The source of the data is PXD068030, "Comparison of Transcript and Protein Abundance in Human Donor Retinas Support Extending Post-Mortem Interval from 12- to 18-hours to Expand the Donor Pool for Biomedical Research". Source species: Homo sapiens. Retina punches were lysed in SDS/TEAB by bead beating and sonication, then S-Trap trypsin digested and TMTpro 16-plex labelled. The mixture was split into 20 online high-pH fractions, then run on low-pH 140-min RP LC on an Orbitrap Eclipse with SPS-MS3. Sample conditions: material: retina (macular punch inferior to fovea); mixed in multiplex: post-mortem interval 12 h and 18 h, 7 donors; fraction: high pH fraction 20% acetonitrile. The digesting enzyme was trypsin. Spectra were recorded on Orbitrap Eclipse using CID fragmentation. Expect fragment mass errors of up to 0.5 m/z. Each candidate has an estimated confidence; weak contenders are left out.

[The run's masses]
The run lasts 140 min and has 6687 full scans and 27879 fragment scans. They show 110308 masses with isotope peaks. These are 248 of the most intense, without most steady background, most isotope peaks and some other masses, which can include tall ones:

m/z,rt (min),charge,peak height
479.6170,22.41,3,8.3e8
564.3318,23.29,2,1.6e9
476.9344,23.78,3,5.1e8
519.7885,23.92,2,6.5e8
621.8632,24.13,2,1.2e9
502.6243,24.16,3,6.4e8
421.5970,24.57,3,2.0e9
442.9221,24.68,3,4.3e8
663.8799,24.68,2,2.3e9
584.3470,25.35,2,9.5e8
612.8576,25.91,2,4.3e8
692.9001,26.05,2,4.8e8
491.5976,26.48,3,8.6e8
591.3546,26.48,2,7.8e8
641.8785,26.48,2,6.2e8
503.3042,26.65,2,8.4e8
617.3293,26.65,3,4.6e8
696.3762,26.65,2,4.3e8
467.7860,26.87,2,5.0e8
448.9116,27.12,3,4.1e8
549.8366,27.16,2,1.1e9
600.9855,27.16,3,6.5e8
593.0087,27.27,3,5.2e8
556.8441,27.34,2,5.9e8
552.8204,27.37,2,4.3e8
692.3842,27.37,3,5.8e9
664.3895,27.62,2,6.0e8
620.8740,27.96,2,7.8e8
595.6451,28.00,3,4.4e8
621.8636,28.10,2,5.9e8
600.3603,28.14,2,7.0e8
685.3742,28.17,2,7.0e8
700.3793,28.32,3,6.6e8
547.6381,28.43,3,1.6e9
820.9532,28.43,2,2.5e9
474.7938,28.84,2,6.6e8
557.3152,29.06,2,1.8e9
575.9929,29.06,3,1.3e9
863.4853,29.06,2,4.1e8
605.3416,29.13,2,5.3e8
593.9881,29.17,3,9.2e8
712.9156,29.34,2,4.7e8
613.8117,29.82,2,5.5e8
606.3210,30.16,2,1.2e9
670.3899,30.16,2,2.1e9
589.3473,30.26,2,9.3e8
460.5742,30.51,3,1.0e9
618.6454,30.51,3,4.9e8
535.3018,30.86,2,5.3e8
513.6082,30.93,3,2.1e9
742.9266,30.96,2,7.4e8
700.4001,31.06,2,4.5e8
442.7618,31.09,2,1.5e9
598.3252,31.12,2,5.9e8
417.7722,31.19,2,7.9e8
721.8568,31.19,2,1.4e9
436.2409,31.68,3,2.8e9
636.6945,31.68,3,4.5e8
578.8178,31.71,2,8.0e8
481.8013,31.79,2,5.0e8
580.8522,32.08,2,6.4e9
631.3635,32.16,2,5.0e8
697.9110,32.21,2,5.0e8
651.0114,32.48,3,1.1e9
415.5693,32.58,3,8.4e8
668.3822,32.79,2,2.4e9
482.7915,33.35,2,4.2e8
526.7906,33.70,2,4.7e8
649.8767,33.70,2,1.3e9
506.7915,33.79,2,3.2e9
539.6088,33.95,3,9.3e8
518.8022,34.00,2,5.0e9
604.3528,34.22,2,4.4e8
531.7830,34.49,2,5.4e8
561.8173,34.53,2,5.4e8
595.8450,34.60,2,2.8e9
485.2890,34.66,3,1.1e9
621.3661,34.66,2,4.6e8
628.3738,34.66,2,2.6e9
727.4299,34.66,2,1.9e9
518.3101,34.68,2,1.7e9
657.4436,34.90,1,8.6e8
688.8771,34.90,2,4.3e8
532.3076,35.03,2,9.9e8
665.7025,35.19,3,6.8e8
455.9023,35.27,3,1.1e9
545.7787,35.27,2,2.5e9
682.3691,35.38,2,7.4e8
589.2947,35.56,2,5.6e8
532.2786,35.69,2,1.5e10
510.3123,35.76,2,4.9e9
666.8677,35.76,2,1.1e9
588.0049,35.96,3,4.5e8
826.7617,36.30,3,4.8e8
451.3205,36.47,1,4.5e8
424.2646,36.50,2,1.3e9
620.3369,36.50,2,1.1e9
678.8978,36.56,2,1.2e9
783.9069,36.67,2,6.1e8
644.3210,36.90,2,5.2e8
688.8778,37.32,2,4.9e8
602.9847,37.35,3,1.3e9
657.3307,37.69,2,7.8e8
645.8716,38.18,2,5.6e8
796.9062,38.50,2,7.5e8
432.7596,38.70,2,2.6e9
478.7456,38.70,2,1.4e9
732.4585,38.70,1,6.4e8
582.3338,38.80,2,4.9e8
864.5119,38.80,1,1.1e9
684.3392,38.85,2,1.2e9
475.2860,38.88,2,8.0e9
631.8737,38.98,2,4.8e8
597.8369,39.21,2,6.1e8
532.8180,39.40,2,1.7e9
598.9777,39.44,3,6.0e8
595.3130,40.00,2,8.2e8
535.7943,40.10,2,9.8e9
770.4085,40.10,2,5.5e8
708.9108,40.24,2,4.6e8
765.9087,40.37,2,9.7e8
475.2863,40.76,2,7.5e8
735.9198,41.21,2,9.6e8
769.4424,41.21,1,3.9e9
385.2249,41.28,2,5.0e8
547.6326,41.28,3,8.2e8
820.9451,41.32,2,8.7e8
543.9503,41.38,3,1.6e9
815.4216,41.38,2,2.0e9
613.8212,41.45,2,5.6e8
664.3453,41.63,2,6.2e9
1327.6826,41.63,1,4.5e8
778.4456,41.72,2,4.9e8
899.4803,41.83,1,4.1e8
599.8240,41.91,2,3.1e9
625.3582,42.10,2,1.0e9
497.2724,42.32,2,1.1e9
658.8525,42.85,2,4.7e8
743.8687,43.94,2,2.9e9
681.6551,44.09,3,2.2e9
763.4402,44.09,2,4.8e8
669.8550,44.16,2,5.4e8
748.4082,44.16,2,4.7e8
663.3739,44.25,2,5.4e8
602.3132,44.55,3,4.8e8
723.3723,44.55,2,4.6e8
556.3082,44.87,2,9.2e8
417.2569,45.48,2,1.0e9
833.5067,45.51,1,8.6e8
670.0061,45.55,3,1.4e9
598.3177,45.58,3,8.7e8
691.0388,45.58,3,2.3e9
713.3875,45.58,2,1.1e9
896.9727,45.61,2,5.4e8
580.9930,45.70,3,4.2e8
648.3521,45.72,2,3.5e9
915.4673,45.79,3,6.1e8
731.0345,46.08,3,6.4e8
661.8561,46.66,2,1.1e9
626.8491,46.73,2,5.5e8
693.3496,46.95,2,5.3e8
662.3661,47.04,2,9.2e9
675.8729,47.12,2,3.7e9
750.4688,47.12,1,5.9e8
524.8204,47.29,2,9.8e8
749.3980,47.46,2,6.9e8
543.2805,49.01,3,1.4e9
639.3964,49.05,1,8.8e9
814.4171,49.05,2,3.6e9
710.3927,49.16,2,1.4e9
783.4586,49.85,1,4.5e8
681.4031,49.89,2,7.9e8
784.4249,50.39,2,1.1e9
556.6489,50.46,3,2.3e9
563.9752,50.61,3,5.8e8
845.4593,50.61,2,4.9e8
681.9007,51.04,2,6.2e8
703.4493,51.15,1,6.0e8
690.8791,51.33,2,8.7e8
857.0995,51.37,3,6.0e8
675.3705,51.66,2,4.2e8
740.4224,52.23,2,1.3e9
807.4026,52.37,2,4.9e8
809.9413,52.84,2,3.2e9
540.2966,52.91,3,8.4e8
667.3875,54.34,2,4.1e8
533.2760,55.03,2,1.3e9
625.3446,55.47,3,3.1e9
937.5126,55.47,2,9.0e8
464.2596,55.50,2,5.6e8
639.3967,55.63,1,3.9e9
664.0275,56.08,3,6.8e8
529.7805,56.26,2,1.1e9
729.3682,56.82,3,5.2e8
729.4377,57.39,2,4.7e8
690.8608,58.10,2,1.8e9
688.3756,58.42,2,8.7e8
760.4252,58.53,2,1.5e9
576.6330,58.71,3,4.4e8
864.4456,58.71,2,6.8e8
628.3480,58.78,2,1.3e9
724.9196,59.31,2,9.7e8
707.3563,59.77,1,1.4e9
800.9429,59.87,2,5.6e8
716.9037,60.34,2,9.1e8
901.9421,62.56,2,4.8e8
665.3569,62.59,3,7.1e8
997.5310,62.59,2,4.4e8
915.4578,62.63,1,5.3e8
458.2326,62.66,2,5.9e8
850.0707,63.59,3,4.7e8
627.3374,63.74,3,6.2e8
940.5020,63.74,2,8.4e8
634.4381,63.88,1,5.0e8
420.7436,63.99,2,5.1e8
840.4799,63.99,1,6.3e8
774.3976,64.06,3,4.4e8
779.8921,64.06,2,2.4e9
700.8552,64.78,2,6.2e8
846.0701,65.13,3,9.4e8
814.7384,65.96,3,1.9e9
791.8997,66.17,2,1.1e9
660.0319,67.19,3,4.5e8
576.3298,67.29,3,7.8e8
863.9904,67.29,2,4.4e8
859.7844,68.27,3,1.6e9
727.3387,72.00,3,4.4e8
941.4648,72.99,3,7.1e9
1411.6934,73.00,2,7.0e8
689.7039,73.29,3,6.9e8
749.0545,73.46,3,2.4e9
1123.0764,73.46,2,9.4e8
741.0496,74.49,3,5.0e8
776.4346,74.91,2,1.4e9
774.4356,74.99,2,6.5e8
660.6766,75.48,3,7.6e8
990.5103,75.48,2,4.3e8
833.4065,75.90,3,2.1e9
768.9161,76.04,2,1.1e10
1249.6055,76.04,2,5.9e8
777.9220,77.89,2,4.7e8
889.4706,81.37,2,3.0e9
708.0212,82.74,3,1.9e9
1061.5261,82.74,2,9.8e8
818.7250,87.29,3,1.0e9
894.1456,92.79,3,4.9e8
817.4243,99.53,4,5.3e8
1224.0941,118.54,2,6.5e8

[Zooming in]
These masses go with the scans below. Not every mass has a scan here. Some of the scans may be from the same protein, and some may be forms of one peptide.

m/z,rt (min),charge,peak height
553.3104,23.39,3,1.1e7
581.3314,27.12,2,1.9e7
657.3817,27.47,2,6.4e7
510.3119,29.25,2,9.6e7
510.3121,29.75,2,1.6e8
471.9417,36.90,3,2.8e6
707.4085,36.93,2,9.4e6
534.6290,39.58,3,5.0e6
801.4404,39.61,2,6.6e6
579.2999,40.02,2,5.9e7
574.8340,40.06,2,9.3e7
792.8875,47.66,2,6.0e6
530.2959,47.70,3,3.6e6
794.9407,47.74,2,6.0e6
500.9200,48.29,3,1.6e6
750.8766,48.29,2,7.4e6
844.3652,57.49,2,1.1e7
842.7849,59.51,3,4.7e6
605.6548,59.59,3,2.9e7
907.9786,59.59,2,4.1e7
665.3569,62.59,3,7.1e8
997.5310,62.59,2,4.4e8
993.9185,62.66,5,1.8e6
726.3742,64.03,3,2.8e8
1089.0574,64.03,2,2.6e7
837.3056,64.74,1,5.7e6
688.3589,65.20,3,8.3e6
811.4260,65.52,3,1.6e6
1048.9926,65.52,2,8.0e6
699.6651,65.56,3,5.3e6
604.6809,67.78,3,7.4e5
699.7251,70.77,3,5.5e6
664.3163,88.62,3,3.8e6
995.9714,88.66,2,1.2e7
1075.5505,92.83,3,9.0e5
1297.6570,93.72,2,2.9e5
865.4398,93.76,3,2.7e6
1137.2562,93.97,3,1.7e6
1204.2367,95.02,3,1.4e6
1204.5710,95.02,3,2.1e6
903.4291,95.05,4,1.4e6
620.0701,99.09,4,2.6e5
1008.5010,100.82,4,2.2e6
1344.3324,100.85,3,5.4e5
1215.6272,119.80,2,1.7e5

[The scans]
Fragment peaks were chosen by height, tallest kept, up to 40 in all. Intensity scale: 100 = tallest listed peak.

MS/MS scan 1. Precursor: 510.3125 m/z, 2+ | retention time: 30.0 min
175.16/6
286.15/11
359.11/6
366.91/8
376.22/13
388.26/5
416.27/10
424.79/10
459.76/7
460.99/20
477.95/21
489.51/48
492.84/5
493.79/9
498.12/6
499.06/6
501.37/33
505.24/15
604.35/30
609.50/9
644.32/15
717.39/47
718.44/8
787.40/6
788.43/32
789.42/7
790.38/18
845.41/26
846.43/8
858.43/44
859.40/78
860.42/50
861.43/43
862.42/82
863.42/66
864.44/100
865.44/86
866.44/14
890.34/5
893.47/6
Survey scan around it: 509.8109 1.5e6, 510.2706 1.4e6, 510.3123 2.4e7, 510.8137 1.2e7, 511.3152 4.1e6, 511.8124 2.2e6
Assignments:
m/z 175.16: y1
m/z 286.15: y3-NH3
m/z 376.22: b1
m/z 416.27: y4
m/z 501.37: precursor-H2O 2+
m/z 505.24: b2
m/z 604.35: b3
m/z 644.32: y6
m/z 717.39: b4
m/z 718.44: b4 M+1
m/z 788.43: b5
m/z 789.42: b5 M+1
m/z 845.41: b6
m/z 846.43: b6 M+1
Potential peptides:
1) (+304.21)-AEVIAGR [firm]
Protein: Phytanoyl-CoA hydroxylase-interacting protein-like (PHYHIPL, Q96FC7)

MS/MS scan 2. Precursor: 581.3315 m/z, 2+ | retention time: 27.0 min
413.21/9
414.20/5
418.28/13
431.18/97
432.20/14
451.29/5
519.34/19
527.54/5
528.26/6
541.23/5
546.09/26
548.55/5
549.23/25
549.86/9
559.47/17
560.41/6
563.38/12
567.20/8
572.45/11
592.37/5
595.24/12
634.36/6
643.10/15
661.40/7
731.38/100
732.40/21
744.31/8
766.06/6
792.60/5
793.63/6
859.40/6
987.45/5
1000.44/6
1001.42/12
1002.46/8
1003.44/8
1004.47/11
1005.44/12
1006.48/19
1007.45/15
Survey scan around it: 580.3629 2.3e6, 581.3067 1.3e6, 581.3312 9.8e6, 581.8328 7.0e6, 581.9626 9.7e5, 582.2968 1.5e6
Assignments:
m/z 413.21: y3-H2O
m/z 418.28: b1
m/z 431.18: y3
m/z 432.20: y3 M+1
m/z 519.34: b2
m/z 528.26: y4-H2O
m/z 546.09: y4
m/z 572.45: precursor-H2O 2+
m/z 731.38: b4
m/z 732.40: b4 M+1
m/z 744.31: y6
m/z 859.40: b5
m/z 987.45: b6
Potential peptides:
1) (+304.21)-LTPN(+0.98)QQR [firm]
Protein: Neural cell adhesion molecule 1 (NCAM1, P13591)

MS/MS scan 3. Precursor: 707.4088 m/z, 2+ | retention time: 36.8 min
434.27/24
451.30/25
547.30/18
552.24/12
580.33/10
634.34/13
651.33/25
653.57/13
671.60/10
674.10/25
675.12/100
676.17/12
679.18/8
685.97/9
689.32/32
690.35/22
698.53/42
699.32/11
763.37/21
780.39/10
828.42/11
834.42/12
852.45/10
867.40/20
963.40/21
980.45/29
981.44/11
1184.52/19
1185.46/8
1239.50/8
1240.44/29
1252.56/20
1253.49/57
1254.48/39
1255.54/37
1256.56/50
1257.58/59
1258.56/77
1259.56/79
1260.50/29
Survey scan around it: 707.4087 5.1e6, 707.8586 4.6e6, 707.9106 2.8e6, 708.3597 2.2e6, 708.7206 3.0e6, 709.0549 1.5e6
Assignments:
m/z 451.30: y1
m/z 547.30: b2
m/z 580.33: y2
m/z 634.34: b3
m/z 651.33: y3
m/z 698.53: precursor-H2O 2+
m/z 763.37: b4
m/z 780.39: y4
m/z 834.42: b5
m/z 867.40: y5
m/z 963.40: b6
m/z 980.45: y6
m/z 981.44: y6 M+1
Potential peptides:
1) (+304.21)-ELSEAEK(+304.21) [firm]
Protein: Protein O-GlcNAcase (OGA, O60502)

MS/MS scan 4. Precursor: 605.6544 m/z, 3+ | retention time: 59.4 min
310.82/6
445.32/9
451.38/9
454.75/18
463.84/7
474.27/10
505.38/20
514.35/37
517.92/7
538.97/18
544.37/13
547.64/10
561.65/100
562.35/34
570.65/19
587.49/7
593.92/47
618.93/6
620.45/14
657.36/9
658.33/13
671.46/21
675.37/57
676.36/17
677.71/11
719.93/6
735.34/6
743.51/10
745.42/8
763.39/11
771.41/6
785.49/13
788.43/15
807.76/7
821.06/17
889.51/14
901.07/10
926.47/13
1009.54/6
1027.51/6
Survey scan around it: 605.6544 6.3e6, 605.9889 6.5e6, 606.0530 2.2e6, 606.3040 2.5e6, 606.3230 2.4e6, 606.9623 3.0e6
Assignments:
m/z 445.32: y8 2+
m/z 463.84: b5 2+
m/z 474.27: y4
m/z 505.38: b6-H2O 2+
m/z 514.35: b6 2+
m/z 517.92: y9-H2O 2+
m/z 544.37: y5-NH3
m/z 570.65: y10 2+ or b7 2+
m/z 618.93: b8-H2O 2+
m/z 657.36: y6-H2O
m/z 658.33: b3-H2O or y6-NH3
m/z 671.46: b9 2+
m/z 675.37: y6
m/z 719.93: b10-H2O 2+
m/z 735.34: a4
m/z 745.42: b4-H2O
m/z 763.39: b4
m/z 771.41: y7-NH3
m/z 785.49: b11 2+
m/z 788.43: y7
m/z 821.06: b12 2+
m/z 889.51: y8
m/z 926.47: b5
m/z 1009.54: b6-H2O
m/z 1027.51: b6
Potential peptides:
1) (+304.21)-LEESYTLNSDLAR [firm]
Protein: Leukocyte elastase inhibitor (SERPINB1, P30740)

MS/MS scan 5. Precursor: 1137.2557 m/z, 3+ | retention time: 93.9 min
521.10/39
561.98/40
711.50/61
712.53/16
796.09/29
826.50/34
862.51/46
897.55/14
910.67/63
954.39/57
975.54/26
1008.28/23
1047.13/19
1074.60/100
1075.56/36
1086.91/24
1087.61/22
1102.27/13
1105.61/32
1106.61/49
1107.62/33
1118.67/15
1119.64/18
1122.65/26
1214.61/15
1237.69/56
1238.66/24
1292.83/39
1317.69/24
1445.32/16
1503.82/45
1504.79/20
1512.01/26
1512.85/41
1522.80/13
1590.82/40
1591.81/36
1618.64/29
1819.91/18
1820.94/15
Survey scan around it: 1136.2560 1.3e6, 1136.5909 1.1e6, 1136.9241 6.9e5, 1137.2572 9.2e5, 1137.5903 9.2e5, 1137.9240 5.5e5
Assignments:
m/z 561.98: y10 2+
m/z 711.50: y6
m/z 712.53: y6 M+1
m/z 796.09: b12 2+
m/z 826.50: y7
m/z 862.51: b5
m/z 897.55: y8
m/z 910.67: y17 2+
m/z 954.39: y18 2+
m/z 975.54: b6
m/z 1047.13: y19 2+
m/z 1074.60: b7
m/z 1075.56: b7 M+1
m/z 1086.91: b18 2+
m/z 1105.61: y10-NH3
m/z 1122.65: y10
m/z 1237.69: y11
m/z 1238.66: y11 M+1
m/z 1292.83: b22 2+
m/z 1317.69: b10
m/z 1503.82: b11
m/z 1504.79: b11 M+1
m/z 1522.80: y14
m/z 1590.82: b12
m/z 1591.81: b12 M+1
m/z 1618.64: b28 2+
m/z 1819.91: y17
m/z 1820.94: y17 M+1
Potential peptides:
1) (+304.21)-EEEAVLVGGEWSPSLDGLDPQADPQVLVR [good]
Protein: Cell cycle and apoptosis regulator protein 2 (CCAR2, Q8N163)

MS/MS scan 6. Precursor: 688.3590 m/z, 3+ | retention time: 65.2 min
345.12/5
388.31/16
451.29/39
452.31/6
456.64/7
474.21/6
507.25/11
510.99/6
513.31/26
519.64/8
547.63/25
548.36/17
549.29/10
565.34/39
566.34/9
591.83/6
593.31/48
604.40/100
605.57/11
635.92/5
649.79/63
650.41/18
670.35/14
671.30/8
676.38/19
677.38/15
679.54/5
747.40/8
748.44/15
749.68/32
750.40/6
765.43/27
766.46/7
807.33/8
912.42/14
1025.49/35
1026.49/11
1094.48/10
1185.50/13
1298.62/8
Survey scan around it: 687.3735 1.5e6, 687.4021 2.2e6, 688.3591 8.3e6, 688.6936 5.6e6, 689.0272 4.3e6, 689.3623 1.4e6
Assignments:
m/z 451.29: y1
m/z 452.31: y1 M+1
m/z 510.99: y6-H2O 2+
m/z 513.31: b6 2+
m/z 519.64: y6 2+
m/z 548.36: y2-NH3
m/z 565.34: y2
m/z 566.34: y2 M+1
m/z 593.31: b7 2+
m/z 649.79: b8 2+
m/z 676.38: y3-H2O or b9-H2O 2+
m/z 747.40: y4-H2O
m/z 748.44: y4-NH3
m/z 749.68: b10 2+
m/z 765.43: y4
m/z 766.46: y4 M+1
m/z 807.33: b11 2+
m/z 912.42: b5
m/z 1025.49: b6
m/z 1026.49: b6 M+1
m/z 1185.50: b7
m/z 1298.62: b8
Potential peptides:
1) (+304.21)-DEAEYIC(+57.02)IAENK(+304.21) [firm]
Protein: Neural cell adhesion molecule 1 (NCAM1, P13591)

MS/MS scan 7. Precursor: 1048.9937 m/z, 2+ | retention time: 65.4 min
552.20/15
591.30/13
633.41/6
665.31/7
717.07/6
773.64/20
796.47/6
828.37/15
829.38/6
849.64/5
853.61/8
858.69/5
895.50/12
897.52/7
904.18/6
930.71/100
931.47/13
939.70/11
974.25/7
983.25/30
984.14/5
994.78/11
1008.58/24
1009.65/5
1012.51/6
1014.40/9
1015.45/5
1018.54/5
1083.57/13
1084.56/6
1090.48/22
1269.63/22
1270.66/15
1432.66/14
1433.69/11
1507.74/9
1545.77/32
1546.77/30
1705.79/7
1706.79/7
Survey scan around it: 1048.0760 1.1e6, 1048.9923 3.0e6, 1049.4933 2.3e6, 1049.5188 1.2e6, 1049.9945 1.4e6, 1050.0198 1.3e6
Assignments:
m/z 552.20: y5
m/z 633.41: b3
m/z 665.31: y6
m/z 796.47: b4
m/z 828.37: y7
m/z 829.38: y7 M+1
m/z 897.52: b5
m/z 1012.51: b6
m/z 1014.40: y9
m/z 1015.45: y9 M+1
m/z 1083.57: b7
m/z 1084.56: b7 M+1
m/z 1269.63: b9
m/z 1270.66: b9 M+1
m/z 1432.66: b10
m/z 1433.69: b10 M+1
m/z 1545.77: b11
m/z 1546.77: b11 M+1
Potential peptides:
1) (+304.21)-SIQYTDAGEYIC(+57.02)TASN [firm]
Protein: Neural cell adhesion molecule 1 (NCAM1, P13591)

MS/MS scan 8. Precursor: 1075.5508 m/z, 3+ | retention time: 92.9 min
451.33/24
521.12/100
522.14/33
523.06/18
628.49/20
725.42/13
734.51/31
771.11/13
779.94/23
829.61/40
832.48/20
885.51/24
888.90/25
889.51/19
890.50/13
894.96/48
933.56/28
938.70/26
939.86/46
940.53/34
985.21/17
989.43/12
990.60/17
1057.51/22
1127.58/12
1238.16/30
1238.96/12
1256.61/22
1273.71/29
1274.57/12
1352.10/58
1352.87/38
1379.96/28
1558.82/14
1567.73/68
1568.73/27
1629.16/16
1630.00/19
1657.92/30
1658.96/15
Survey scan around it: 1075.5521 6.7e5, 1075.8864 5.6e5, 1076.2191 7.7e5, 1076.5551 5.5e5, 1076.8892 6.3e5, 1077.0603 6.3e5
Assignments:
m/z 451.33: y1
m/z 734.51: y4
m/z 771.11: b13-H2O 2+
m/z 779.94: b13 2+
m/z 829.61: b14 2+
m/z 832.48: b5
m/z 885.51: y5
m/z 889.51: y13-H2O 2+
m/z 933.56: b6
m/z 985.21: b17 2+
m/z 990.60: b7
m/z 1127.58: y7
m/z 1256.61: y8
m/z 1273.71: b10
m/z 1274.57: b10 M+1
m/z 1352.10: b23 2+
m/z 1558.82: b13
m/z 1567.73: y11
m/z 1568.73: y11 M+1
m/z 1657.92: b14
m/z 1658.96: b14 M+1
Potential peptides:
1) (+304.21)-LEGDLTGPSVGVEVPDVELEC(+47.98)PDAK(+304.21) [good]
Protein: Neuroblast differentiation-associated protein AHNAK (AHNAK, Q09666)

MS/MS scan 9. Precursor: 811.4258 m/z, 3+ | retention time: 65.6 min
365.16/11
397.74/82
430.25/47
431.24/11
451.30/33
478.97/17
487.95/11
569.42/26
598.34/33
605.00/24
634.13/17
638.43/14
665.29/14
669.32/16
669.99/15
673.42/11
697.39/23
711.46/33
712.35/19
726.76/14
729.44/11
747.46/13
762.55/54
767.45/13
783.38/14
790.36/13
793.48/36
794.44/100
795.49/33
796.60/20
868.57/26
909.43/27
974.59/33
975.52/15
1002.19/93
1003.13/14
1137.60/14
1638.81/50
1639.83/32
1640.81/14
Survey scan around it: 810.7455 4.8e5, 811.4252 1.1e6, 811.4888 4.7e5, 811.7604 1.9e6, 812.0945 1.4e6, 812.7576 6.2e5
Assignments:
m/z 397.74: y8 2+
m/z 430.25: y4
m/z 431.24: y4 M+1
m/z 487.95: b7 2+
m/z 569.42: b8 2+
m/z 605.00: b9 2+
m/z 669.32: b10 2+
m/z 673.42: b4
m/z 697.39: y7
m/z 726.76: b11 2+
m/z 762.55: b12 2+
m/z 794.44: y8
m/z 795.49: y8 M+1
m/z 868.57: b14 2+
m/z 909.43: y9
m/z 974.59: b7
m/z 975.52: b7 M+1
m/z 1002.19: b17 2+
m/z 1137.60: b8
m/z 1638.81: b13
m/z 1639.83: b13 M+1
Potential peptides:
1) (+304.21)-GTPITTVYAEDADPPGLPASR [good]
Protein: Protocadherin-15 (PCDH15, Q96QU1)

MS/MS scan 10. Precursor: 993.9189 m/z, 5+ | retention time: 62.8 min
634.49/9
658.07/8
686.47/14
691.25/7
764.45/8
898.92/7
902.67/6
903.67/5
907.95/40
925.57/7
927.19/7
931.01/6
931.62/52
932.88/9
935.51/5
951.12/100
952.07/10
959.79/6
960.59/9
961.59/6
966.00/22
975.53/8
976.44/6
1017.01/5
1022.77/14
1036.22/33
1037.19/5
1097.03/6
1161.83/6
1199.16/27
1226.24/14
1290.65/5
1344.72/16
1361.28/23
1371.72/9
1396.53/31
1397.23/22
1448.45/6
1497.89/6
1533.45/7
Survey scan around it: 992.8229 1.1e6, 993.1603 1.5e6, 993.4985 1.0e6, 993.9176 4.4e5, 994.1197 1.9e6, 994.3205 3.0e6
Assignments:
m/z 686.47: y9 2+
m/z 764.45: b4
m/z 902.67: y10 2+
m/z 935.51: y5
m/z 951.12: y11 2+
m/z 960.59: b6
m/z 961.59: b6 M+1
m/z 1036.22: y13 2+
m/z 1097.03: b14 2+
m/z 1161.83: b15 2+
m/z 1199.16: b24 3+
m/z 1226.24: b16 2+ or y24 3+
m/z 1290.65: b9
m/z 1344.72: b28 3+
m/z 1371.72: y9
m/z 1448.45: b20 2+
m/z 1497.89: b21 2+
m/z 1533.45: b22 2+
Potential peptides:
1) (+304.21)-ETQTPVMAQPK(+304.21)EDEEEDDDVVAPK(+304.21)PPIEPEEEK(+304.21) [good]
Protein: Cytoplasmic dynein 1 intermediate chain 2 (DYNC1I2, Q13409)

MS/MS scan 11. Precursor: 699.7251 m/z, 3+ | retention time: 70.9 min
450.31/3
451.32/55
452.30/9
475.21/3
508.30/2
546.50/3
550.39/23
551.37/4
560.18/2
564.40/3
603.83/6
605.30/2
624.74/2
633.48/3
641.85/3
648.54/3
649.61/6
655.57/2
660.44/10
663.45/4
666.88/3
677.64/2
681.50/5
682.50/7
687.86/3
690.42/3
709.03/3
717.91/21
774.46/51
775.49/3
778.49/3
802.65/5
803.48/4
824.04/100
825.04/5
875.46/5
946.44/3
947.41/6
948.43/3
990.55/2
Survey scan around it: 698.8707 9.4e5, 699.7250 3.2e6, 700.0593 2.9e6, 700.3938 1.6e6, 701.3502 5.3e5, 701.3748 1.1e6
Assignments:
m/z 451.32: y1
m/z 452.30: y1 M+1
m/z 550.39: y2
m/z 551.37: y2 M+1
m/z 633.48: b3
m/z 660.44: b9 2+
m/z 663.45: y3
m/z 717.91: b10 2+
m/z 774.46: b11 2+
m/z 778.49: y4
m/z 824.04: b12 2+
m/z 875.46: b5
m/z 990.55: b6
Potential peptides:
1) (+304.21)-QAEEIDTDLDLVK(+304.21) [firm]
Protein: Protein virilizer homolog (VIRMA, Q69YN4)

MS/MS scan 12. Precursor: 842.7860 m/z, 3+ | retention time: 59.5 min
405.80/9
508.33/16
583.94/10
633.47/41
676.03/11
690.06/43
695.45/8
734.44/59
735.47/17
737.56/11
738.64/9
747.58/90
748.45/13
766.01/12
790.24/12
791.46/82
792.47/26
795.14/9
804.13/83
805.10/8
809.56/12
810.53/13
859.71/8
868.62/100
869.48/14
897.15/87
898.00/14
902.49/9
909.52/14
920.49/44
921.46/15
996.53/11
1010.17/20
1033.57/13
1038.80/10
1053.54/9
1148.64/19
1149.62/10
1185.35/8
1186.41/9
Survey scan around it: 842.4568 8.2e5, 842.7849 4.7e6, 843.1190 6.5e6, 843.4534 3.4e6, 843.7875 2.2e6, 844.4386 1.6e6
Assignments:
m/z 405.80: b5 2+
m/z 508.33: y2
m/z 633.47: b10 2+
m/z 690.06: b11 2+
m/z 695.45: b4
m/z 734.44: y4
m/z 735.47: y4 M+1
m/z 737.56: y11 2+
m/z 747.58: b12 2+
m/z 766.01: y12 2+
m/z 791.46: y5
m/z 795.14: b13-H2O 2+
m/z 804.13: b13 2+
m/z 809.56: y13 2+
m/z 810.53: b5
m/z 859.71: b14-H2O 2+
m/z 868.62: b14 2+
m/z 897.15: b15 2+
m/z 902.49: y6-H2O
m/z 909.52: b6
m/z 920.49: y6
m/z 921.46: y6 M+1
m/z 996.53: b7
m/z 1010.17: b17 2+
m/z 1033.57: y7
m/z 1038.80: b18 2+
m/z 1053.54: b8
m/z 1148.64: y8
m/z 1149.62: y8 M+1
Potential peptides:
1) (+304.21)-GPHVDVSGPDIDIEGPEGK(+304.21) [firm]
Protein: Neuroblast differentiation-associated protein AHNAK (AHNAK, Q09666)

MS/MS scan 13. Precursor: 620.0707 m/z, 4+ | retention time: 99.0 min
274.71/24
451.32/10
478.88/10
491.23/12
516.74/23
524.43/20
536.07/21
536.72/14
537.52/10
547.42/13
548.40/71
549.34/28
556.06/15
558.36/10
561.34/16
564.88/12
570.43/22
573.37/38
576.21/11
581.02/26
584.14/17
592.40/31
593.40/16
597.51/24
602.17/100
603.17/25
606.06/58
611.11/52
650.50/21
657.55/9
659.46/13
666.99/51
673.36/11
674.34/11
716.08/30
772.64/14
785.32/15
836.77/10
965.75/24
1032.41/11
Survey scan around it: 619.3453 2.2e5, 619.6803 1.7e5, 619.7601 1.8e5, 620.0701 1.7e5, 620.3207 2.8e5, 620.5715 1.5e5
Assignments:
m/z 274.71: y2 2+
m/z 451.32: y1
m/z 516.74: b8 2+
m/z 524.43: y6 2+
m/z 548.40: y2
m/z 549.34: y2 M+1
m/z 573.37: b9 2+
m/z 581.02: y7 2+
m/z 650.50: b11-H2O 2+
m/z 659.46: b11 2+ or y3-NH3
m/z 666.99: y9 2+
m/z 716.08: b12 2+
m/z 772.64: b13 2+
m/z 836.77: b14 2+
m/z 965.75: b16 2+
m/z 1032.41: b8
Potential peptides:
1) DLHEEMNYITAIIEEQPK(+304.21) [good]
Protein: Protein farnesyltransferase/geranylgeranyltransferase type-1 subunit alpha (FNTA, P49354)

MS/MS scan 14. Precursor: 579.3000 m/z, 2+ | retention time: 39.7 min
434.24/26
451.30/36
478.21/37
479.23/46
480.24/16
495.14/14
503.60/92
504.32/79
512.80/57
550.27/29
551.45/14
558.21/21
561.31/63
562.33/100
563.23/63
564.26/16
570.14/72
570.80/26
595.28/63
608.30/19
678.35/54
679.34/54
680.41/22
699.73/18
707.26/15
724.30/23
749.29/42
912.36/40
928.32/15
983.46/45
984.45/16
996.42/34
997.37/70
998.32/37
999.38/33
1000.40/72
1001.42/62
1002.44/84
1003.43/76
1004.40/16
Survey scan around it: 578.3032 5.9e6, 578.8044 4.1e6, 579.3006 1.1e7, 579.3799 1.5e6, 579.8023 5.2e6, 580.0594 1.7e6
Assignments:
m/z 434.24: b1
m/z 480.24: y4
m/z 570.14: precursor-H2O 2+
m/z 595.28: y5
m/z 678.35: b3
m/z 707.26: y6-NH3
m/z 724.30: y6
m/z 749.29: b4
m/z 983.46: b6
m/z 984.45: b6 M+1
Potential peptides:
1) (+304.21)-EEDAPHR [fair]
Protein: Protein virilizer homolog (VIRMA, Q69YN4), if the peptide is right

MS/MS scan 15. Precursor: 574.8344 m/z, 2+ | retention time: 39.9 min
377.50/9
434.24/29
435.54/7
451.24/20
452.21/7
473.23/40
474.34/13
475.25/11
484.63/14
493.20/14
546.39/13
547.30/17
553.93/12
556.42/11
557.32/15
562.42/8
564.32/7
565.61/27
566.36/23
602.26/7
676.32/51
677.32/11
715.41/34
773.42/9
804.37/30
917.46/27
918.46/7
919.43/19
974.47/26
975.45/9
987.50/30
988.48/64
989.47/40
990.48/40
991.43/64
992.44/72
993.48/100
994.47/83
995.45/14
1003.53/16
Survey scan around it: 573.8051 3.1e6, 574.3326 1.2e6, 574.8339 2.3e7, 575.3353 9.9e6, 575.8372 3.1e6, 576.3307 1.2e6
Assignments:
m/z 434.24: b1
m/z 473.23: y4
m/z 474.34: y4 M+1
m/z 547.30: b2
m/z 565.61: precursor-H2O 2+
m/z 602.26: y5
m/z 676.32: b3
m/z 677.32: b3 M+1
m/z 715.41: y6
m/z 804.37: b4
m/z 917.46: b5
m/z 918.46: b5 M+1
m/z 974.47: b6
m/z 975.45: b6 M+1
Potential peptides:
1) (+304.21)-ELEQLGR [good]

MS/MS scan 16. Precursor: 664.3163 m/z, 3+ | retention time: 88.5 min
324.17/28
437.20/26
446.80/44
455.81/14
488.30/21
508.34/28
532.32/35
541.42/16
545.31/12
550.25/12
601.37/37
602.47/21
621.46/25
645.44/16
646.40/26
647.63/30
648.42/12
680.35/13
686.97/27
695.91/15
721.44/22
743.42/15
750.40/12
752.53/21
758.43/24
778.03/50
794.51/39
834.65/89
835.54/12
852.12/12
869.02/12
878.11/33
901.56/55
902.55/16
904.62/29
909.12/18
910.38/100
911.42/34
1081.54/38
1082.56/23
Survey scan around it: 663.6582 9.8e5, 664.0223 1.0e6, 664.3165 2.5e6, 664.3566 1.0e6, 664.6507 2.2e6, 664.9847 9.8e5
Assignments:
m/z 324.17: y3
m/z 437.20: y4
m/z 550.25: y5
m/z 621.46: b8 2+
m/z 680.35: b3
m/z 721.44: b10 2+
m/z 750.40: y7
m/z 778.03: b11 2+
m/z 834.65: b12 2+
m/z 869.02: b13-H2O 2+
m/z 878.11: b13 2+
m/z 904.62: b14-H2O 2+
m/z 910.38: b5
m/z 911.42: b5 M+1
m/z 1081.54: y10
m/z 1082.56: y10 M+1
Potential peptides:
1) (+304.21)-MEDTEPFSAELLSAM(+15.99) [good]
Protein: Guanine nucleotide-binding protein G(o) subunit alpha (GNAO1, P09471)

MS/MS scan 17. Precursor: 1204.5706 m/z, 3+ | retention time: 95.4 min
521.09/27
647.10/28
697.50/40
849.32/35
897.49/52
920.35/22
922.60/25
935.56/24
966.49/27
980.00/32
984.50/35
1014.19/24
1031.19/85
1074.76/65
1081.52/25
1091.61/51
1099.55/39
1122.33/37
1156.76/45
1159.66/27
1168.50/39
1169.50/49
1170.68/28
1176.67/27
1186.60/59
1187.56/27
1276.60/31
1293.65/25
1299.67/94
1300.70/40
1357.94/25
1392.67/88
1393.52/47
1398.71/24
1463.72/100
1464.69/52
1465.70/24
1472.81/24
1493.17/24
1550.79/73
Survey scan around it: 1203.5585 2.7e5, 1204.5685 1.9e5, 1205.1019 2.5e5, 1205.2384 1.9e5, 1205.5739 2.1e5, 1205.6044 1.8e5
Assignments:
m/z 897.49: y7
m/z 966.49: y8-H2O
m/z 984.50: y8
m/z 1031.19: y18 2+
m/z 1074.76: y19 2+
m/z 1081.52: y9-H2O
m/z 1099.55: y9
m/z 1156.76: b20 2+
m/z 1159.66: y21 2+
m/z 1293.65: b10
m/z 1299.67: y11
m/z 1300.70: y11 M+1
m/z 1357.94: b24 2+
m/z 1392.67: b11
m/z 1393.52: b11 M+1
m/z 1398.71: y12
m/z 1463.72: b12
m/z 1464.69: b12 M+1
m/z 1550.79: b13
Potential peptides:
1) (+304.21)-EEMAAEAGEAVASPMDDGFVSLDSPSYVLYR at M+1 [good]
Protein: Protein farnesyltransferase/geranylgeranyltransferase type-1 subunit alpha (FNTA, P49354)

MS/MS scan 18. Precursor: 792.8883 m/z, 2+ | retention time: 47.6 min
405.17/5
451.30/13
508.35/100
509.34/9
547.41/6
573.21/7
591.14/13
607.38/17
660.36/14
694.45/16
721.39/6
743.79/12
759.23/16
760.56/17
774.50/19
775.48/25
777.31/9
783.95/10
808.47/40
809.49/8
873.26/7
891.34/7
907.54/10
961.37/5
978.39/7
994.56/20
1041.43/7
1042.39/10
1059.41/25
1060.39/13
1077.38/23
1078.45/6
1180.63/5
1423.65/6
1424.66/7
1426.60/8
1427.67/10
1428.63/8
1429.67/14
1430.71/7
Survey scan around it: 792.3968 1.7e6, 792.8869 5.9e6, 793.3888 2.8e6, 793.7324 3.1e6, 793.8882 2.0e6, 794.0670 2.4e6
Assignments:
m/z 405.17: b3
m/z 451.30: y1
m/z 508.35: y2
m/z 509.34: y2 M+1
m/z 573.21: b4-H2O
m/z 591.14: b4
m/z 607.38: y3
m/z 694.45: y4
m/z 759.23: b6-H2O
m/z 777.31: b6
m/z 783.95: precursor-H2O 2+
m/z 808.47: y5
m/z 809.49: y5 M+1
m/z 873.26: b7-H2O
m/z 891.34: b7
m/z 907.54: y6
m/z 961.37: b8-NH3
m/z 978.39: b8
m/z 994.56: y7
m/z 1059.41: b9-H2O
m/z 1077.38: b9
m/z 1078.45: b9 M+1
m/z 1180.63: y8
m/z 1424.66: y10
Potential peptides:
1) C(+57.02)DEWSVNSVGK(+304.21) [firm]
Protein: Serotransferrin (TF, P02787)

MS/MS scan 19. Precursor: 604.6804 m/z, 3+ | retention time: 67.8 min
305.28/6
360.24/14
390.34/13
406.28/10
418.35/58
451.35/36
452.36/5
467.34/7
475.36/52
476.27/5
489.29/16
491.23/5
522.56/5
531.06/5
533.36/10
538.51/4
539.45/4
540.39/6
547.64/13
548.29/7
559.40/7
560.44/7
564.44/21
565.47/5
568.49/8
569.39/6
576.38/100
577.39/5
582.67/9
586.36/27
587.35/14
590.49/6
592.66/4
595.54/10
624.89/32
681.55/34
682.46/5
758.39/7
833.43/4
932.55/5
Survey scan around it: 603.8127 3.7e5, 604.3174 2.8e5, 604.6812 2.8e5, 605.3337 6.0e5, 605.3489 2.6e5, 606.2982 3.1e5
Assignments:
m/z 406.28: a1
m/z 451.35: y1
m/z 452.36: y1 M+1
m/z 540.39: y7 2+
m/z 559.40: b8-H2O 2+
m/z 564.44: y2
m/z 565.47: y2 M+1
m/z 568.49: b8 2+
m/z 624.89: b9 2+
m/z 681.55: b10 2+
Potential peptides:
1) (+304.21)-ELDAEASDILK(+304.21) [firm]
Protein: Protein unc-13 homolog A (UNC13A, Q9UPW8)

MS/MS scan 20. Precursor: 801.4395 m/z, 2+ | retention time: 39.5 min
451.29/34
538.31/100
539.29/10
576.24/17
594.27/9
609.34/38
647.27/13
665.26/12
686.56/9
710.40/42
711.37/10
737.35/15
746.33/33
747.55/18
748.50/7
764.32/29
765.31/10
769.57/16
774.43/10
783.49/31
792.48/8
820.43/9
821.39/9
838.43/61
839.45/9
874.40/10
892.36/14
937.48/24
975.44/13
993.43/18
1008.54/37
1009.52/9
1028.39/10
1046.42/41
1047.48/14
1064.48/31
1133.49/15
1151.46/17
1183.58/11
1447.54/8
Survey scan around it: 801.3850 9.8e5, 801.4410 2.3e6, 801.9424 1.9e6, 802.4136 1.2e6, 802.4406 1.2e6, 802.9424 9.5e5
Assignments:
m/z 451.29: y1
m/z 538.31: y2
m/z 539.29: y2 M+1
m/z 576.24: b5-H2O
m/z 594.27: b5
m/z 609.34: y3
m/z 647.27: b6-H2O
m/z 665.26: b6
m/z 686.56: y10 2+
m/z 710.40: y4
m/z 711.37: y4 M+1
m/z 746.33: b7-H2O
m/z 764.32: b7
m/z 765.31: b7 M+1
m/z 792.48: precursor-H2O 2+
m/z 820.43: y5-H2O
m/z 838.43: y5
m/z 839.45: y5 M+1
m/z 874.40: b8-H2O
m/z 892.36: b8
m/z 937.48: y6
m/z 975.44: b9-H2O
m/z 993.43: b9
m/z 1008.54: y7
m/z 1009.52: y7 M+1
m/z 1046.42: b10-H2O
m/z 1064.48: b10
m/z 1133.49: b11-H2O
m/z 1151.46: b11
Potential peptides:
1) TEYTVAVQTASK(+304.21) [firm]
Protein: Phytanoyl-CoA hydroxylase-interacting protein-like (PHYHIPL, Q96FC7)

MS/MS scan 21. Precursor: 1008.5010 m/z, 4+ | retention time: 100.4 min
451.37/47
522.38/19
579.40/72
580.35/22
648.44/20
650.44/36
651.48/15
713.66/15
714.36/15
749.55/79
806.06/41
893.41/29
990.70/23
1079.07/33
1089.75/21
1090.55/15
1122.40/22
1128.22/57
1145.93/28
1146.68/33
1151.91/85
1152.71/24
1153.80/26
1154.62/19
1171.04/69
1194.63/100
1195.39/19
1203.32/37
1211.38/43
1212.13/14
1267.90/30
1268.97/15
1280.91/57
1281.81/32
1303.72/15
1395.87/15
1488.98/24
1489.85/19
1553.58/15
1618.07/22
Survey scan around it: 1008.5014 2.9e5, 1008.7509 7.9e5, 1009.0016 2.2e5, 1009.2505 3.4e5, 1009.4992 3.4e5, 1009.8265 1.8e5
Assignments:
m/z 451.37: y1
m/z 522.38: y2
m/z 579.40: y3
m/z 580.35: y3 M+1
m/z 648.44: b9 2+
m/z 650.44: y4
m/z 651.48: y4 M+1
m/z 749.55: b11 2+
m/z 806.06: b12 2+
m/z 893.41: b6
m/z 1089.75: b17 2+
m/z 1128.22: y27 3+
m/z 1145.93: b18 2+
m/z 1153.80: y18 2+
m/z 1211.38: y19 2+
m/z 1267.90: y20 2+
m/z 1280.91: b20 2+
m/z 1395.87: b22 2+
m/z 1488.98: b24 2+
m/z 1553.58: b25 2+
m/z 1618.07: b26 2+
Potential peptides:
1) (+304.21)-GEASEDLC(+57.02)EMALDPELLLLRDDGEEEFAGAK(+304.21) [good]
Protein: Cell cycle and apoptosis regulator protein 2 (CCAR2, Q8N163)

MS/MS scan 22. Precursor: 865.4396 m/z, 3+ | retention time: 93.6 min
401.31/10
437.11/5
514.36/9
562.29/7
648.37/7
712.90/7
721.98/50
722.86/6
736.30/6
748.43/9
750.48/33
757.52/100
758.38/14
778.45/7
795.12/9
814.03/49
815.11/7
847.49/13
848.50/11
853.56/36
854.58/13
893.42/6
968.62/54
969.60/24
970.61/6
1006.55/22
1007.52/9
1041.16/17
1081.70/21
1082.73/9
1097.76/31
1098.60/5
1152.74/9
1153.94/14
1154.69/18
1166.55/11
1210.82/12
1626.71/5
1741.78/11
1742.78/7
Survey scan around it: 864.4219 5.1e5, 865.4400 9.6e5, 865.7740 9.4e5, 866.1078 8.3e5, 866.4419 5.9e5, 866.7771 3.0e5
Assignments:
m/z 401.31: y3
m/z 514.36: y4
m/z 562.29: b3
m/z 648.37: b9 2+
m/z 712.90: b10-H2O 2+
m/z 721.98: b10 2+
m/z 748.43: b11-H2O 2+
m/z 750.48: a5
m/z 757.52: b11 2+
m/z 778.45: b5
m/z 795.12: y13 2+
m/z 814.03: b12 2+
m/z 853.56: y7
m/z 854.58: y7 M+1
m/z 893.42: b6
m/z 968.62: y8
m/z 969.60: y8 M+1
m/z 1006.55: b7
m/z 1007.52: b7 M+1
m/z 1041.16: b16 2+
m/z 1081.70: y9
m/z 1082.73: y9 M+1
m/z 1097.76: b17 2+
m/z 1152.74: y10
m/z 1153.94: b18 2+
m/z 1166.55: b8
m/z 1210.82: b19 2+
m/z 1626.71: b12
m/z 1741.78: b13
m/z 1742.78: b13 M+1
Potential peptides:
1) (+304.21)-GEASEDLC(+57.02)EM(+15.99)ALDPELLLLR [firm]
Protein: Cell cycle and apoptosis regulator protein 2 (CCAR2, Q8N163)

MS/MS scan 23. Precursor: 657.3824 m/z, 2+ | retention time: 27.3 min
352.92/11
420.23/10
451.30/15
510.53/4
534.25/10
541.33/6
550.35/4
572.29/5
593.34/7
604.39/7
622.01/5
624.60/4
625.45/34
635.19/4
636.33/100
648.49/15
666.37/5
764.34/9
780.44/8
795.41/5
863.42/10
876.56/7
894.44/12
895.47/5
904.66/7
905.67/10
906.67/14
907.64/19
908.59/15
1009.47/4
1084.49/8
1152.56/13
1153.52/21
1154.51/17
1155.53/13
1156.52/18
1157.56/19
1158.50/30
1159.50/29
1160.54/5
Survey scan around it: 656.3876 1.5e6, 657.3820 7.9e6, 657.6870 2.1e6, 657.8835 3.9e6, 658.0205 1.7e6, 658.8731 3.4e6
Assignments:
m/z 420.23: b1
m/z 451.30: y1
m/z 648.49: precursor-H2O 2+
m/z 666.37: y4
m/z 795.41: y5
m/z 863.42: b6
m/z 876.56: y6-H2O
m/z 894.44: y6
m/z 895.47: y6 M+1
Potential peptides:
1) (+304.21)-DVEGSAK(+304.21) [tentative]
Protein: Dynein axonemal heavy chain 11 (DNAH11, Q96DT5), if the peptide is right

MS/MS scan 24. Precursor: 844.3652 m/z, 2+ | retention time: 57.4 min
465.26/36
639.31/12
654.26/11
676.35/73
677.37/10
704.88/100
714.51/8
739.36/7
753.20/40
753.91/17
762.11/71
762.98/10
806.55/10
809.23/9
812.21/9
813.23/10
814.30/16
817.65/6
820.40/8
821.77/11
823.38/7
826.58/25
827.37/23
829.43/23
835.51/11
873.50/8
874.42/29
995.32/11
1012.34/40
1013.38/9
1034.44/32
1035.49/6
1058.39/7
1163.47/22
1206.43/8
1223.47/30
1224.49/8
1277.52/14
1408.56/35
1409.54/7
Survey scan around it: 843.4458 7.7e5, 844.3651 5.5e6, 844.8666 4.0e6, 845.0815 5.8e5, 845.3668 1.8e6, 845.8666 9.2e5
Assignments:
m/z 465.26: b1
m/z 654.26: y5
m/z 676.35: b3
m/z 677.37: b3 M+1
m/z 814.30: y6
m/z 835.51: precursor-H2O 2+
m/z 874.42: b5
m/z 995.32: y8-NH3
m/z 1012.34: y8
m/z 1013.38: y8 M+1
m/z 1034.44: b6
m/z 1035.49: b6 M+1
m/z 1163.47: b7
m/z 1206.43: y10-NH3
m/z 1223.47: y10
m/z 1224.49: y10 M+1
m/z 1277.52: b8
m/z 1408.56: b9
m/z 1409.54: b9 M+1
Potential peptides:
1) (+304.21)-C(+57.02)PNPTC(+57.02)ENMNF [firm]
Protein: RNA-binding protein FUS (FUS, P35637)

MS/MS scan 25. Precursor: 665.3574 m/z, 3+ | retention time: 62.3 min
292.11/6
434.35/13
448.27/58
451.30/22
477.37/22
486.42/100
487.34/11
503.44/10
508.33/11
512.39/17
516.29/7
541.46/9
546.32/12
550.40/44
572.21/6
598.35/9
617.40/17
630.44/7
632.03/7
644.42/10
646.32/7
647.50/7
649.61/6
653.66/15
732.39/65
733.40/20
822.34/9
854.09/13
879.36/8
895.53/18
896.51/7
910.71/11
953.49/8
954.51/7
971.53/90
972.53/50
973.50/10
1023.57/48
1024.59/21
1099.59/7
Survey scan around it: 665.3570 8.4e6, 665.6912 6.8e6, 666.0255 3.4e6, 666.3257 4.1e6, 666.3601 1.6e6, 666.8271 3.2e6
Assignments:
m/z 448.27: b6 2+
m/z 477.37: y8-H2O 2+
m/z 486.42: y8 2+
m/z 503.44: b7-H2O 2+
m/z 512.39: b7 2+
m/z 516.29: y4
m/z 541.46: y9-H2O 2+
m/z 546.32: b3
m/z 550.40: y9 2+
m/z 617.40: b4
m/z 632.03: y10 2+
m/z 644.42: y5
m/z 732.39: b5
m/z 733.40: b5 M+1
m/z 854.09: b13 2+
m/z 895.53: b6
m/z 896.51: b6 M+1
m/z 910.71: b14 2+
m/z 953.49: y8-H2O
m/z 971.53: y8
m/z 972.53: y8 M+1
m/z 1023.57: b7
m/z 1024.59: b7 M+1
m/z 1099.59: y9
Potential peptides:
1) (+304.21)-IGAADYQPTEQDILR [firm]
Protein: Guanine nucleotide-binding protein G(o) subunit alpha (GNAO1, P09471)

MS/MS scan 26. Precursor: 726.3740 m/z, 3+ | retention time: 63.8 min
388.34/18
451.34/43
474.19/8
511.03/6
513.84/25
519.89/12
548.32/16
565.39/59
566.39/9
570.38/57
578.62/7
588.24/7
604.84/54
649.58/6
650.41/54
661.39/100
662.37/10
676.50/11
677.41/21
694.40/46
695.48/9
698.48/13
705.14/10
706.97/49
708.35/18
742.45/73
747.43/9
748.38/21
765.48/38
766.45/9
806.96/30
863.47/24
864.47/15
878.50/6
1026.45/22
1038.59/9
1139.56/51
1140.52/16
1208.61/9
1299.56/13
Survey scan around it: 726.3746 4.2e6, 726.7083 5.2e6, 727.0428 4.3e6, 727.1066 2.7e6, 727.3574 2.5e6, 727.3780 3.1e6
Compared with scan 6, the neutral mass is about 114.05 Da heavier. Recurring here: scan 6's y1, y2, y4 and y6 2+. Moved by the same mass, divided by the ion's charge: that scan's b5 to 1026.45 (b6 here), b6 to 1139.56 (b7 here), b6 2+ to 570.38 (b7 2+ here), b7 to 1299.56 (b8 here), b7 2+ to 650.41 (b8 2+ here).
Assignments:
m/z 451.34: y1
m/z 511.03: y6-H2O 2+
m/z 513.84: b6 2+
m/z 519.89: y6 2+
m/z 548.32: y2-NH3
m/z 565.39: y2
m/z 566.39: y2 M+1
m/z 570.38: b7 2+
m/z 649.58: y8-NH3 2+
m/z 650.41: b8 2+
m/z 676.50: y3-H2O
m/z 677.41: y3-NH3
m/z 694.40: y3
m/z 695.48: y3 M+1
m/z 706.97: b9 2+
m/z 742.45: b10 2+
m/z 747.43: y4-H2O
m/z 748.38: y4-NH3
m/z 765.48: y4
m/z 766.45: y4 M+1
m/z 806.96: b11 2+
m/z 863.47: b5
m/z 864.47: b5 M+1
m/z 878.50: y5
m/z 1026.45: b6
m/z 1038.59: y6
m/z 1139.56: b7
m/z 1140.52: b7 M+1
m/z 1299.56: b8
Potential peptides:
1) (+304.21)-NDEAEYIC(+57.02)IAENK(+304.21) [firm]
Protein: Neural cell adhesion molecule 1 (NCAM1, P13591)

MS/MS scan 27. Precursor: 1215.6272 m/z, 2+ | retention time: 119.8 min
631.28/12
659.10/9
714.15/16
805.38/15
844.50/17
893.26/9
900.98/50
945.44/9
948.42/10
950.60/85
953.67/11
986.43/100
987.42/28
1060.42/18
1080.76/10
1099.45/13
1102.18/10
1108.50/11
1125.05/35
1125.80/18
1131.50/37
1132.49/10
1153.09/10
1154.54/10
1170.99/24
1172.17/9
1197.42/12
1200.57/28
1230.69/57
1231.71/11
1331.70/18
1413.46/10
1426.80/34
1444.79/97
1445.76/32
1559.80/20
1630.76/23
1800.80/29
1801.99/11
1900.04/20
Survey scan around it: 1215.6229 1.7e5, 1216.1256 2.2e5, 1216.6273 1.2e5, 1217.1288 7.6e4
Assignments:
m/z 631.28: b4
m/z 945.44: b7
m/z 986.43: y9
m/z 987.42: y9 M+1
m/z 1060.42: b8
m/z 1099.45: y10
m/z 1131.50: b9
m/z 1132.49: b9 M+1
m/z 1200.57: y11
m/z 1230.69: b10
m/z 1231.71: b10 M+1
m/z 1331.70: b11
m/z 1426.80: b12-H2O
m/z 1444.79: b12
m/z 1445.76: b12 M+1
m/z 1559.80: b13
m/z 1630.76: b14
m/z 1800.80: b16
m/z 1801.99: b16 M+1
m/z 1900.04: b17
Potential peptides:
1) (+304.21)-AIAANEADAVTLDAGLVYDAY [firm]
Protein: Serotransferrin (TF, P02787)

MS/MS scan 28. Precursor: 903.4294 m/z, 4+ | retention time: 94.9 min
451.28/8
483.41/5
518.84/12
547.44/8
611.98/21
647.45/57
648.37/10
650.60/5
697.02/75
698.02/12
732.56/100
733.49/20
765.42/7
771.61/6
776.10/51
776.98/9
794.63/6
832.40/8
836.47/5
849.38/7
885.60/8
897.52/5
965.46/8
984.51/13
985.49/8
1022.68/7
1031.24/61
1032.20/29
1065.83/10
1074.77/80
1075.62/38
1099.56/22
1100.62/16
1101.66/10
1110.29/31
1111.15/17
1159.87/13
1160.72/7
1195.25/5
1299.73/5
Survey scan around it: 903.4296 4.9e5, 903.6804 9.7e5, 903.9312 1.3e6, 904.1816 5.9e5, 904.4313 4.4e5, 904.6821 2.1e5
Assignments:
m/z 451.28: y3
m/z 518.84: b7 2+
m/z 611.98: b9 2+
m/z 647.45: b10 2+
m/z 650.60: y11 2+
m/z 697.02: b11 2+
m/z 732.56: b12 2+
m/z 765.42: b4
m/z 776.10: b13 2+
m/z 836.47: b5
m/z 897.52: y7
m/z 965.46: b6
m/z 984.51: y8
m/z 985.49: y8 M+1
m/z 1031.24: y18 2+
m/z 1074.77: y19 2+
m/z 1099.56: y9
m/z 1100.62: y9 M+1
m/z 1110.29: y20 2+
m/z 1159.87: y21 2+
m/z 1195.25: y22 2+
m/z 1299.73: y11
Potential peptides:
1) (+304.21)-EEMAAEAGEAVASPMDDGFVSLDSPSYVLYR [good]
Protein: Protein farnesyltransferase/geranylgeranyltransferase type-1 subunit alpha (FNTA, P49354)

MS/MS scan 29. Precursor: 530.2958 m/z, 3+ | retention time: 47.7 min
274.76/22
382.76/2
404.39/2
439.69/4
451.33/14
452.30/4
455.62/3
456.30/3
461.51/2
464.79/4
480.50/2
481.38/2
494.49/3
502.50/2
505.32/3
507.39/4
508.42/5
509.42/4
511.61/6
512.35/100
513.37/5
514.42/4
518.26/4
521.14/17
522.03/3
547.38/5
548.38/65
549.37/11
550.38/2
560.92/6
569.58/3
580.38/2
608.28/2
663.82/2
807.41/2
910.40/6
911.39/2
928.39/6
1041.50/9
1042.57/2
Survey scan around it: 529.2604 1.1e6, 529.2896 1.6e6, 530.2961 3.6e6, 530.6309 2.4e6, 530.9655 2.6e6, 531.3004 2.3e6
Assignments:
m/z 274.76: y2 2+
m/z 451.33: y1
m/z 452.30: y1 M+1
m/z 464.79: b5 2+
m/z 521.14: y6 2+ or b6 2+
m/z 548.38: y2
m/z 560.92: b7-H2O 2+
m/z 910.40: b5-H2O
m/z 911.39: b5-H2O M+1
m/z 928.39: b5
m/z 1041.50: b6
m/z 1042.57: b6 M+1
Potential peptides:
1) (+304.21)-EDYESLPK(+304.21) [firm]
Protein: Deoxynucleoside triphosphate triphosphohydrolase SAMHD1 (SAMHD1, Q9Y3Z3)

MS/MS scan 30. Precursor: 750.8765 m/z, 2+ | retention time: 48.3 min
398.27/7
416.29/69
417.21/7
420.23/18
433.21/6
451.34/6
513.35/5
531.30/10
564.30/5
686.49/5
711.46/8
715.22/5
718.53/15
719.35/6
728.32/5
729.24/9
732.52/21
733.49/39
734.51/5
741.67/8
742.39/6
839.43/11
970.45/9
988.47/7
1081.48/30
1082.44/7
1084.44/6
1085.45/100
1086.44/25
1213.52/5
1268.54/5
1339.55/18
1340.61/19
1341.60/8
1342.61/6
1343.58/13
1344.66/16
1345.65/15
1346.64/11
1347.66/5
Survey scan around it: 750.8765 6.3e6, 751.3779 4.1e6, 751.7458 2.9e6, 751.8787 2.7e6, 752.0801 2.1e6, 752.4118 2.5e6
Assignments:
m/z 398.27: y3-H2O
m/z 416.29: y3
m/z 417.21: y3 M+1
m/z 420.23: b1
m/z 513.35: y4-H2O
m/z 531.30: y4
m/z 564.30: b3
m/z 711.46: b4
m/z 839.43: b5
m/z 970.45: b6
m/z 1081.48: y9
m/z 1082.44: y9 M+1
m/z 1085.45: b7
m/z 1086.44: b7 M+1
m/z 1213.52: b8
Potential peptides:
1) (+304.21)-DSGFQMN(+0.98)QLR [firm]
Protein: Serotransferrin (TF, P02787)

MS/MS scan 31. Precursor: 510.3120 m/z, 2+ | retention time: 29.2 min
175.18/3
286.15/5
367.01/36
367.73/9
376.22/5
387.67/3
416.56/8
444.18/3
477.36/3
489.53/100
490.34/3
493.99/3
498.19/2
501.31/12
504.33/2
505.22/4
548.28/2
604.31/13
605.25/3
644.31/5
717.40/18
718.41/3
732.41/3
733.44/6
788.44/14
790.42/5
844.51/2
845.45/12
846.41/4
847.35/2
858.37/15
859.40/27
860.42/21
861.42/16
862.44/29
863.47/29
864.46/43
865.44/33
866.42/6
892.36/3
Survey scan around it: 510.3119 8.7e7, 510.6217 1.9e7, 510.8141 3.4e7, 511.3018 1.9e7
The same precursor as scan 1. Shared peaks include that scan's b1, b2, b3, b4, b5, b6, y1 and y6.
Assignments:
m/z 175.18: y1
m/z 286.15: y3-NH3
m/z 376.22: b1
m/z 477.36: a2
m/z 498.19: y5-NH3
m/z 501.31: precursor-H2O 2+
m/z 505.22: b2
m/z 604.31: b3
m/z 605.25: b3 M+1
m/z 644.31: y6
m/z 717.40: b4
m/z 718.41: b4 M+1
m/z 788.44: b5
m/z 845.45: b6
m/z 846.41: b6 M+1
Potential peptides:
1) (+304.21)-AEVIAGR [good]
Protein: Phytanoyl-CoA hydroxylase-interacting protein-like (PHYHIPL, Q96FC7)

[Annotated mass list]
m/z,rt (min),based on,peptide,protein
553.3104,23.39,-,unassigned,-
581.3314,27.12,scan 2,(+304.21)-LTPN(+0.98)QQR,NCAM1
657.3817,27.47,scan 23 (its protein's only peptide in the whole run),(+304.21)-DVEGSAK(+304.21) (uncertain),"DNAH11, if the peptide is right (rests on one peptide)"
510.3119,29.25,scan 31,(+304.21)-AEVIAGR,PHYHIPL
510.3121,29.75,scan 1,(+304.21)-AEVIAGR,PHYHIPL
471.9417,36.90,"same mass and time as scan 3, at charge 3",(+304.21)-ELSEAEK(+304.21),OGA
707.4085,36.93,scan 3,(+304.21)-ELSEAEK(+304.21),OGA
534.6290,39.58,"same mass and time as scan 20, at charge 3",TEYTVAVQTASK(+304.21),PHYHIPL
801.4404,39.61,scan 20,TEYTVAVQTASK(+304.21),PHYHIPL
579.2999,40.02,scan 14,(+304.21)-EEDAPHR (uncertain),"VIRMA, if the peptide is right"
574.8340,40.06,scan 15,(+304.21)-ELEQLGR,-
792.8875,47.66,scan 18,C(+57.02)DEWSVNSVGK(+304.21),TF
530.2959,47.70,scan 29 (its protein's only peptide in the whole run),(+304.21)-EDYESLPK(+304.21),SAMHD1 (rests on one peptide)
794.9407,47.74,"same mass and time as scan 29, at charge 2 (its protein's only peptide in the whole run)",(+304.21)-EDYESLPK(+304.21),SAMHD1 (rests on one peptide)
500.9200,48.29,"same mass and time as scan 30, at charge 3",(+304.21)-DSGFQMN(+0.98)QLR,TF
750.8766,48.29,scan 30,(+304.21)-DSGFQMN(+0.98)QLR,TF
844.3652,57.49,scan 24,(+304.21)-C(+57.02)PNPTC(+57.02)ENMNF,FUS
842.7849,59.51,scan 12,(+304.21)-GPHVDVSGPDIDIEGPEGK(+304.21),AHNAK
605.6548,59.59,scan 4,(+304.21)-LEESYTLNSDLAR,SERPINB1
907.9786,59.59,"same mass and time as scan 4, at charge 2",(+304.21)-LEESYTLNSDLAR,SERPINB1
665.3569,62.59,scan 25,(+304.21)-IGAADYQPTEQDILR,GNAO1
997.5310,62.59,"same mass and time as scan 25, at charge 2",(+304.21)-IGAADYQPTEQDILR,GNAO1
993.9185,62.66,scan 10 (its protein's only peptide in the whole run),(+304.21)-ETQTPVMAQPK(+304.21)EDEEEDDDVVAPK(+304.21)PPIEPEEEK(+304.21),DYNC1I2 (rests on one peptide)
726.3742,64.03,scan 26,(+304.21)-NDEAEYIC(+57.02)IAENK(+304.21),NCAM1
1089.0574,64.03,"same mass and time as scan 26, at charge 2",(+304.21)-NDEAEYIC(+57.02)IAENK(+304.21),NCAM1
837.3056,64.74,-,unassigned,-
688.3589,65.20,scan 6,(+304.21)-DEAEYIC(+57.02)IAENK(+304.21),NCAM1
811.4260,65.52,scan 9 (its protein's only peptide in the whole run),(+304.21)-GTPITTVYAEDADPPGLPASR,PCDH15 (rests on one peptide)
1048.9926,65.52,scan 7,(+304.21)-SIQYTDAGEYIC(+57.02)TASN,NCAM1
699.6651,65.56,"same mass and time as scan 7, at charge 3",(+304.21)-SIQYTDAGEYIC(+57.02)TASN,NCAM1
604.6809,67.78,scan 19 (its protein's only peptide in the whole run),(+304.21)-ELDAEASDILK(+304.21),UNC13A (rests on one peptide)
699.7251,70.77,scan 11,(+304.21)-QAEEIDTDLDLVK(+304.21),VIRMA
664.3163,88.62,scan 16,(+304.21)-MEDTEPFSAELLSAM(+15.99),GNAO1
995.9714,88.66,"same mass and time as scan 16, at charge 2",(+304.21)-MEDTEPFSAELLSAM(+15.99),GNAO1
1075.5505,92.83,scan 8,(+304.21)-LEGDLTGPSVGVEVPDVELEC(+47.98)PDAK(+304.21),AHNAK
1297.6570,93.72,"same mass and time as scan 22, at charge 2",(+304.21)-GEASEDLC(+57.02)EM(+15.99)ALDPELLLLR,CCAR2
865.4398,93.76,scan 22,(+304.21)-GEASEDLC(+57.02)EM(+15.99)ALDPELLLLR,CCAR2
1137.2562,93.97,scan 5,(+304.21)-EEEAVLVGGEWSPSLDGLDPQADPQVLVR,CCAR2
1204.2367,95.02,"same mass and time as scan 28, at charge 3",(+304.21)-EEMAAEAGEAVASPMDDGFVSLDSPSYVLYR,FNTA
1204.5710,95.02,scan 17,(+304.21)-EEMAAEAGEAVASPMDDGFVSLDSPSYVLYR at M+1,FNTA
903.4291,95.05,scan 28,(+304.21)-EEMAAEAGEAVASPMDDGFVSLDSPSYVLYR,FNTA
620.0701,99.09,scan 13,DLHEEMNYITAIIEEQPK(+304.21),FNTA
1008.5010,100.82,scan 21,(+304.21)-GEASEDLC(+57.02)EMALDPELLLLRDDGEEEFAGAK(+304.21),CCAR2
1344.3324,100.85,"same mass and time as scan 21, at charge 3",(+304.21)-GEASEDLC(+57.02)EMALDPELLLLRDDGEEEFAGAK(+304.21),CCAR2
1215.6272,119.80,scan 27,(+304.21)-AIAANEADAVTLDAGLVYDAY,TF

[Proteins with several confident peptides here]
- Scans 1, 20 and 31: 2 peptides of Phytanoyl-CoA hydroxylase-interacting protein-like (PHYHIPL, Q96FC7). These scans cover residues 128-139 and 173-179 of its 376 residues.
- Scans 2, 6, 7 and 26: 4 peptides of Neural cell adhesion molecule 1 (NCAM1, P13591). These scans cover residues 62-68, 280-292 and 384-399 of its 858 residues.
- Scans 5, 21 and 22: 3 peptides of Cell cycle and apoptosis regulator protein 2 (CCAR2, Q8N163). These scans cover residues 354-382 and 637-667 of its 923 residues.
- Scans 8 and 12: 2 peptides of Neuroblast differentiation-associated protein AHNAK (AHNAK, Q09666). These scans cover residues 1880-1904 and 2417-2435 of its 5890 residues.
- Scans 13, 17 and 28: 2 peptides of Protein farnesyltransferase/geranylgeranyltransferase type-1 subunit alpha (FNTA, P49354). These scans cover residues 37-67 and 147-164 of its 379 residues.
- Scans 16 and 25: 2 peptides of Guanine nucleotide-binding protein G(o) subunit alpha (GNAO1, P09471). These scans cover residues 114-128 and 163-177 of its 354 residues.
- Scans 18, 27 and 30: 3 peptides of Serotransferrin (TF, P02787). These scans cover residues 70-90, 123-132 and 374-384 of its 698 residues.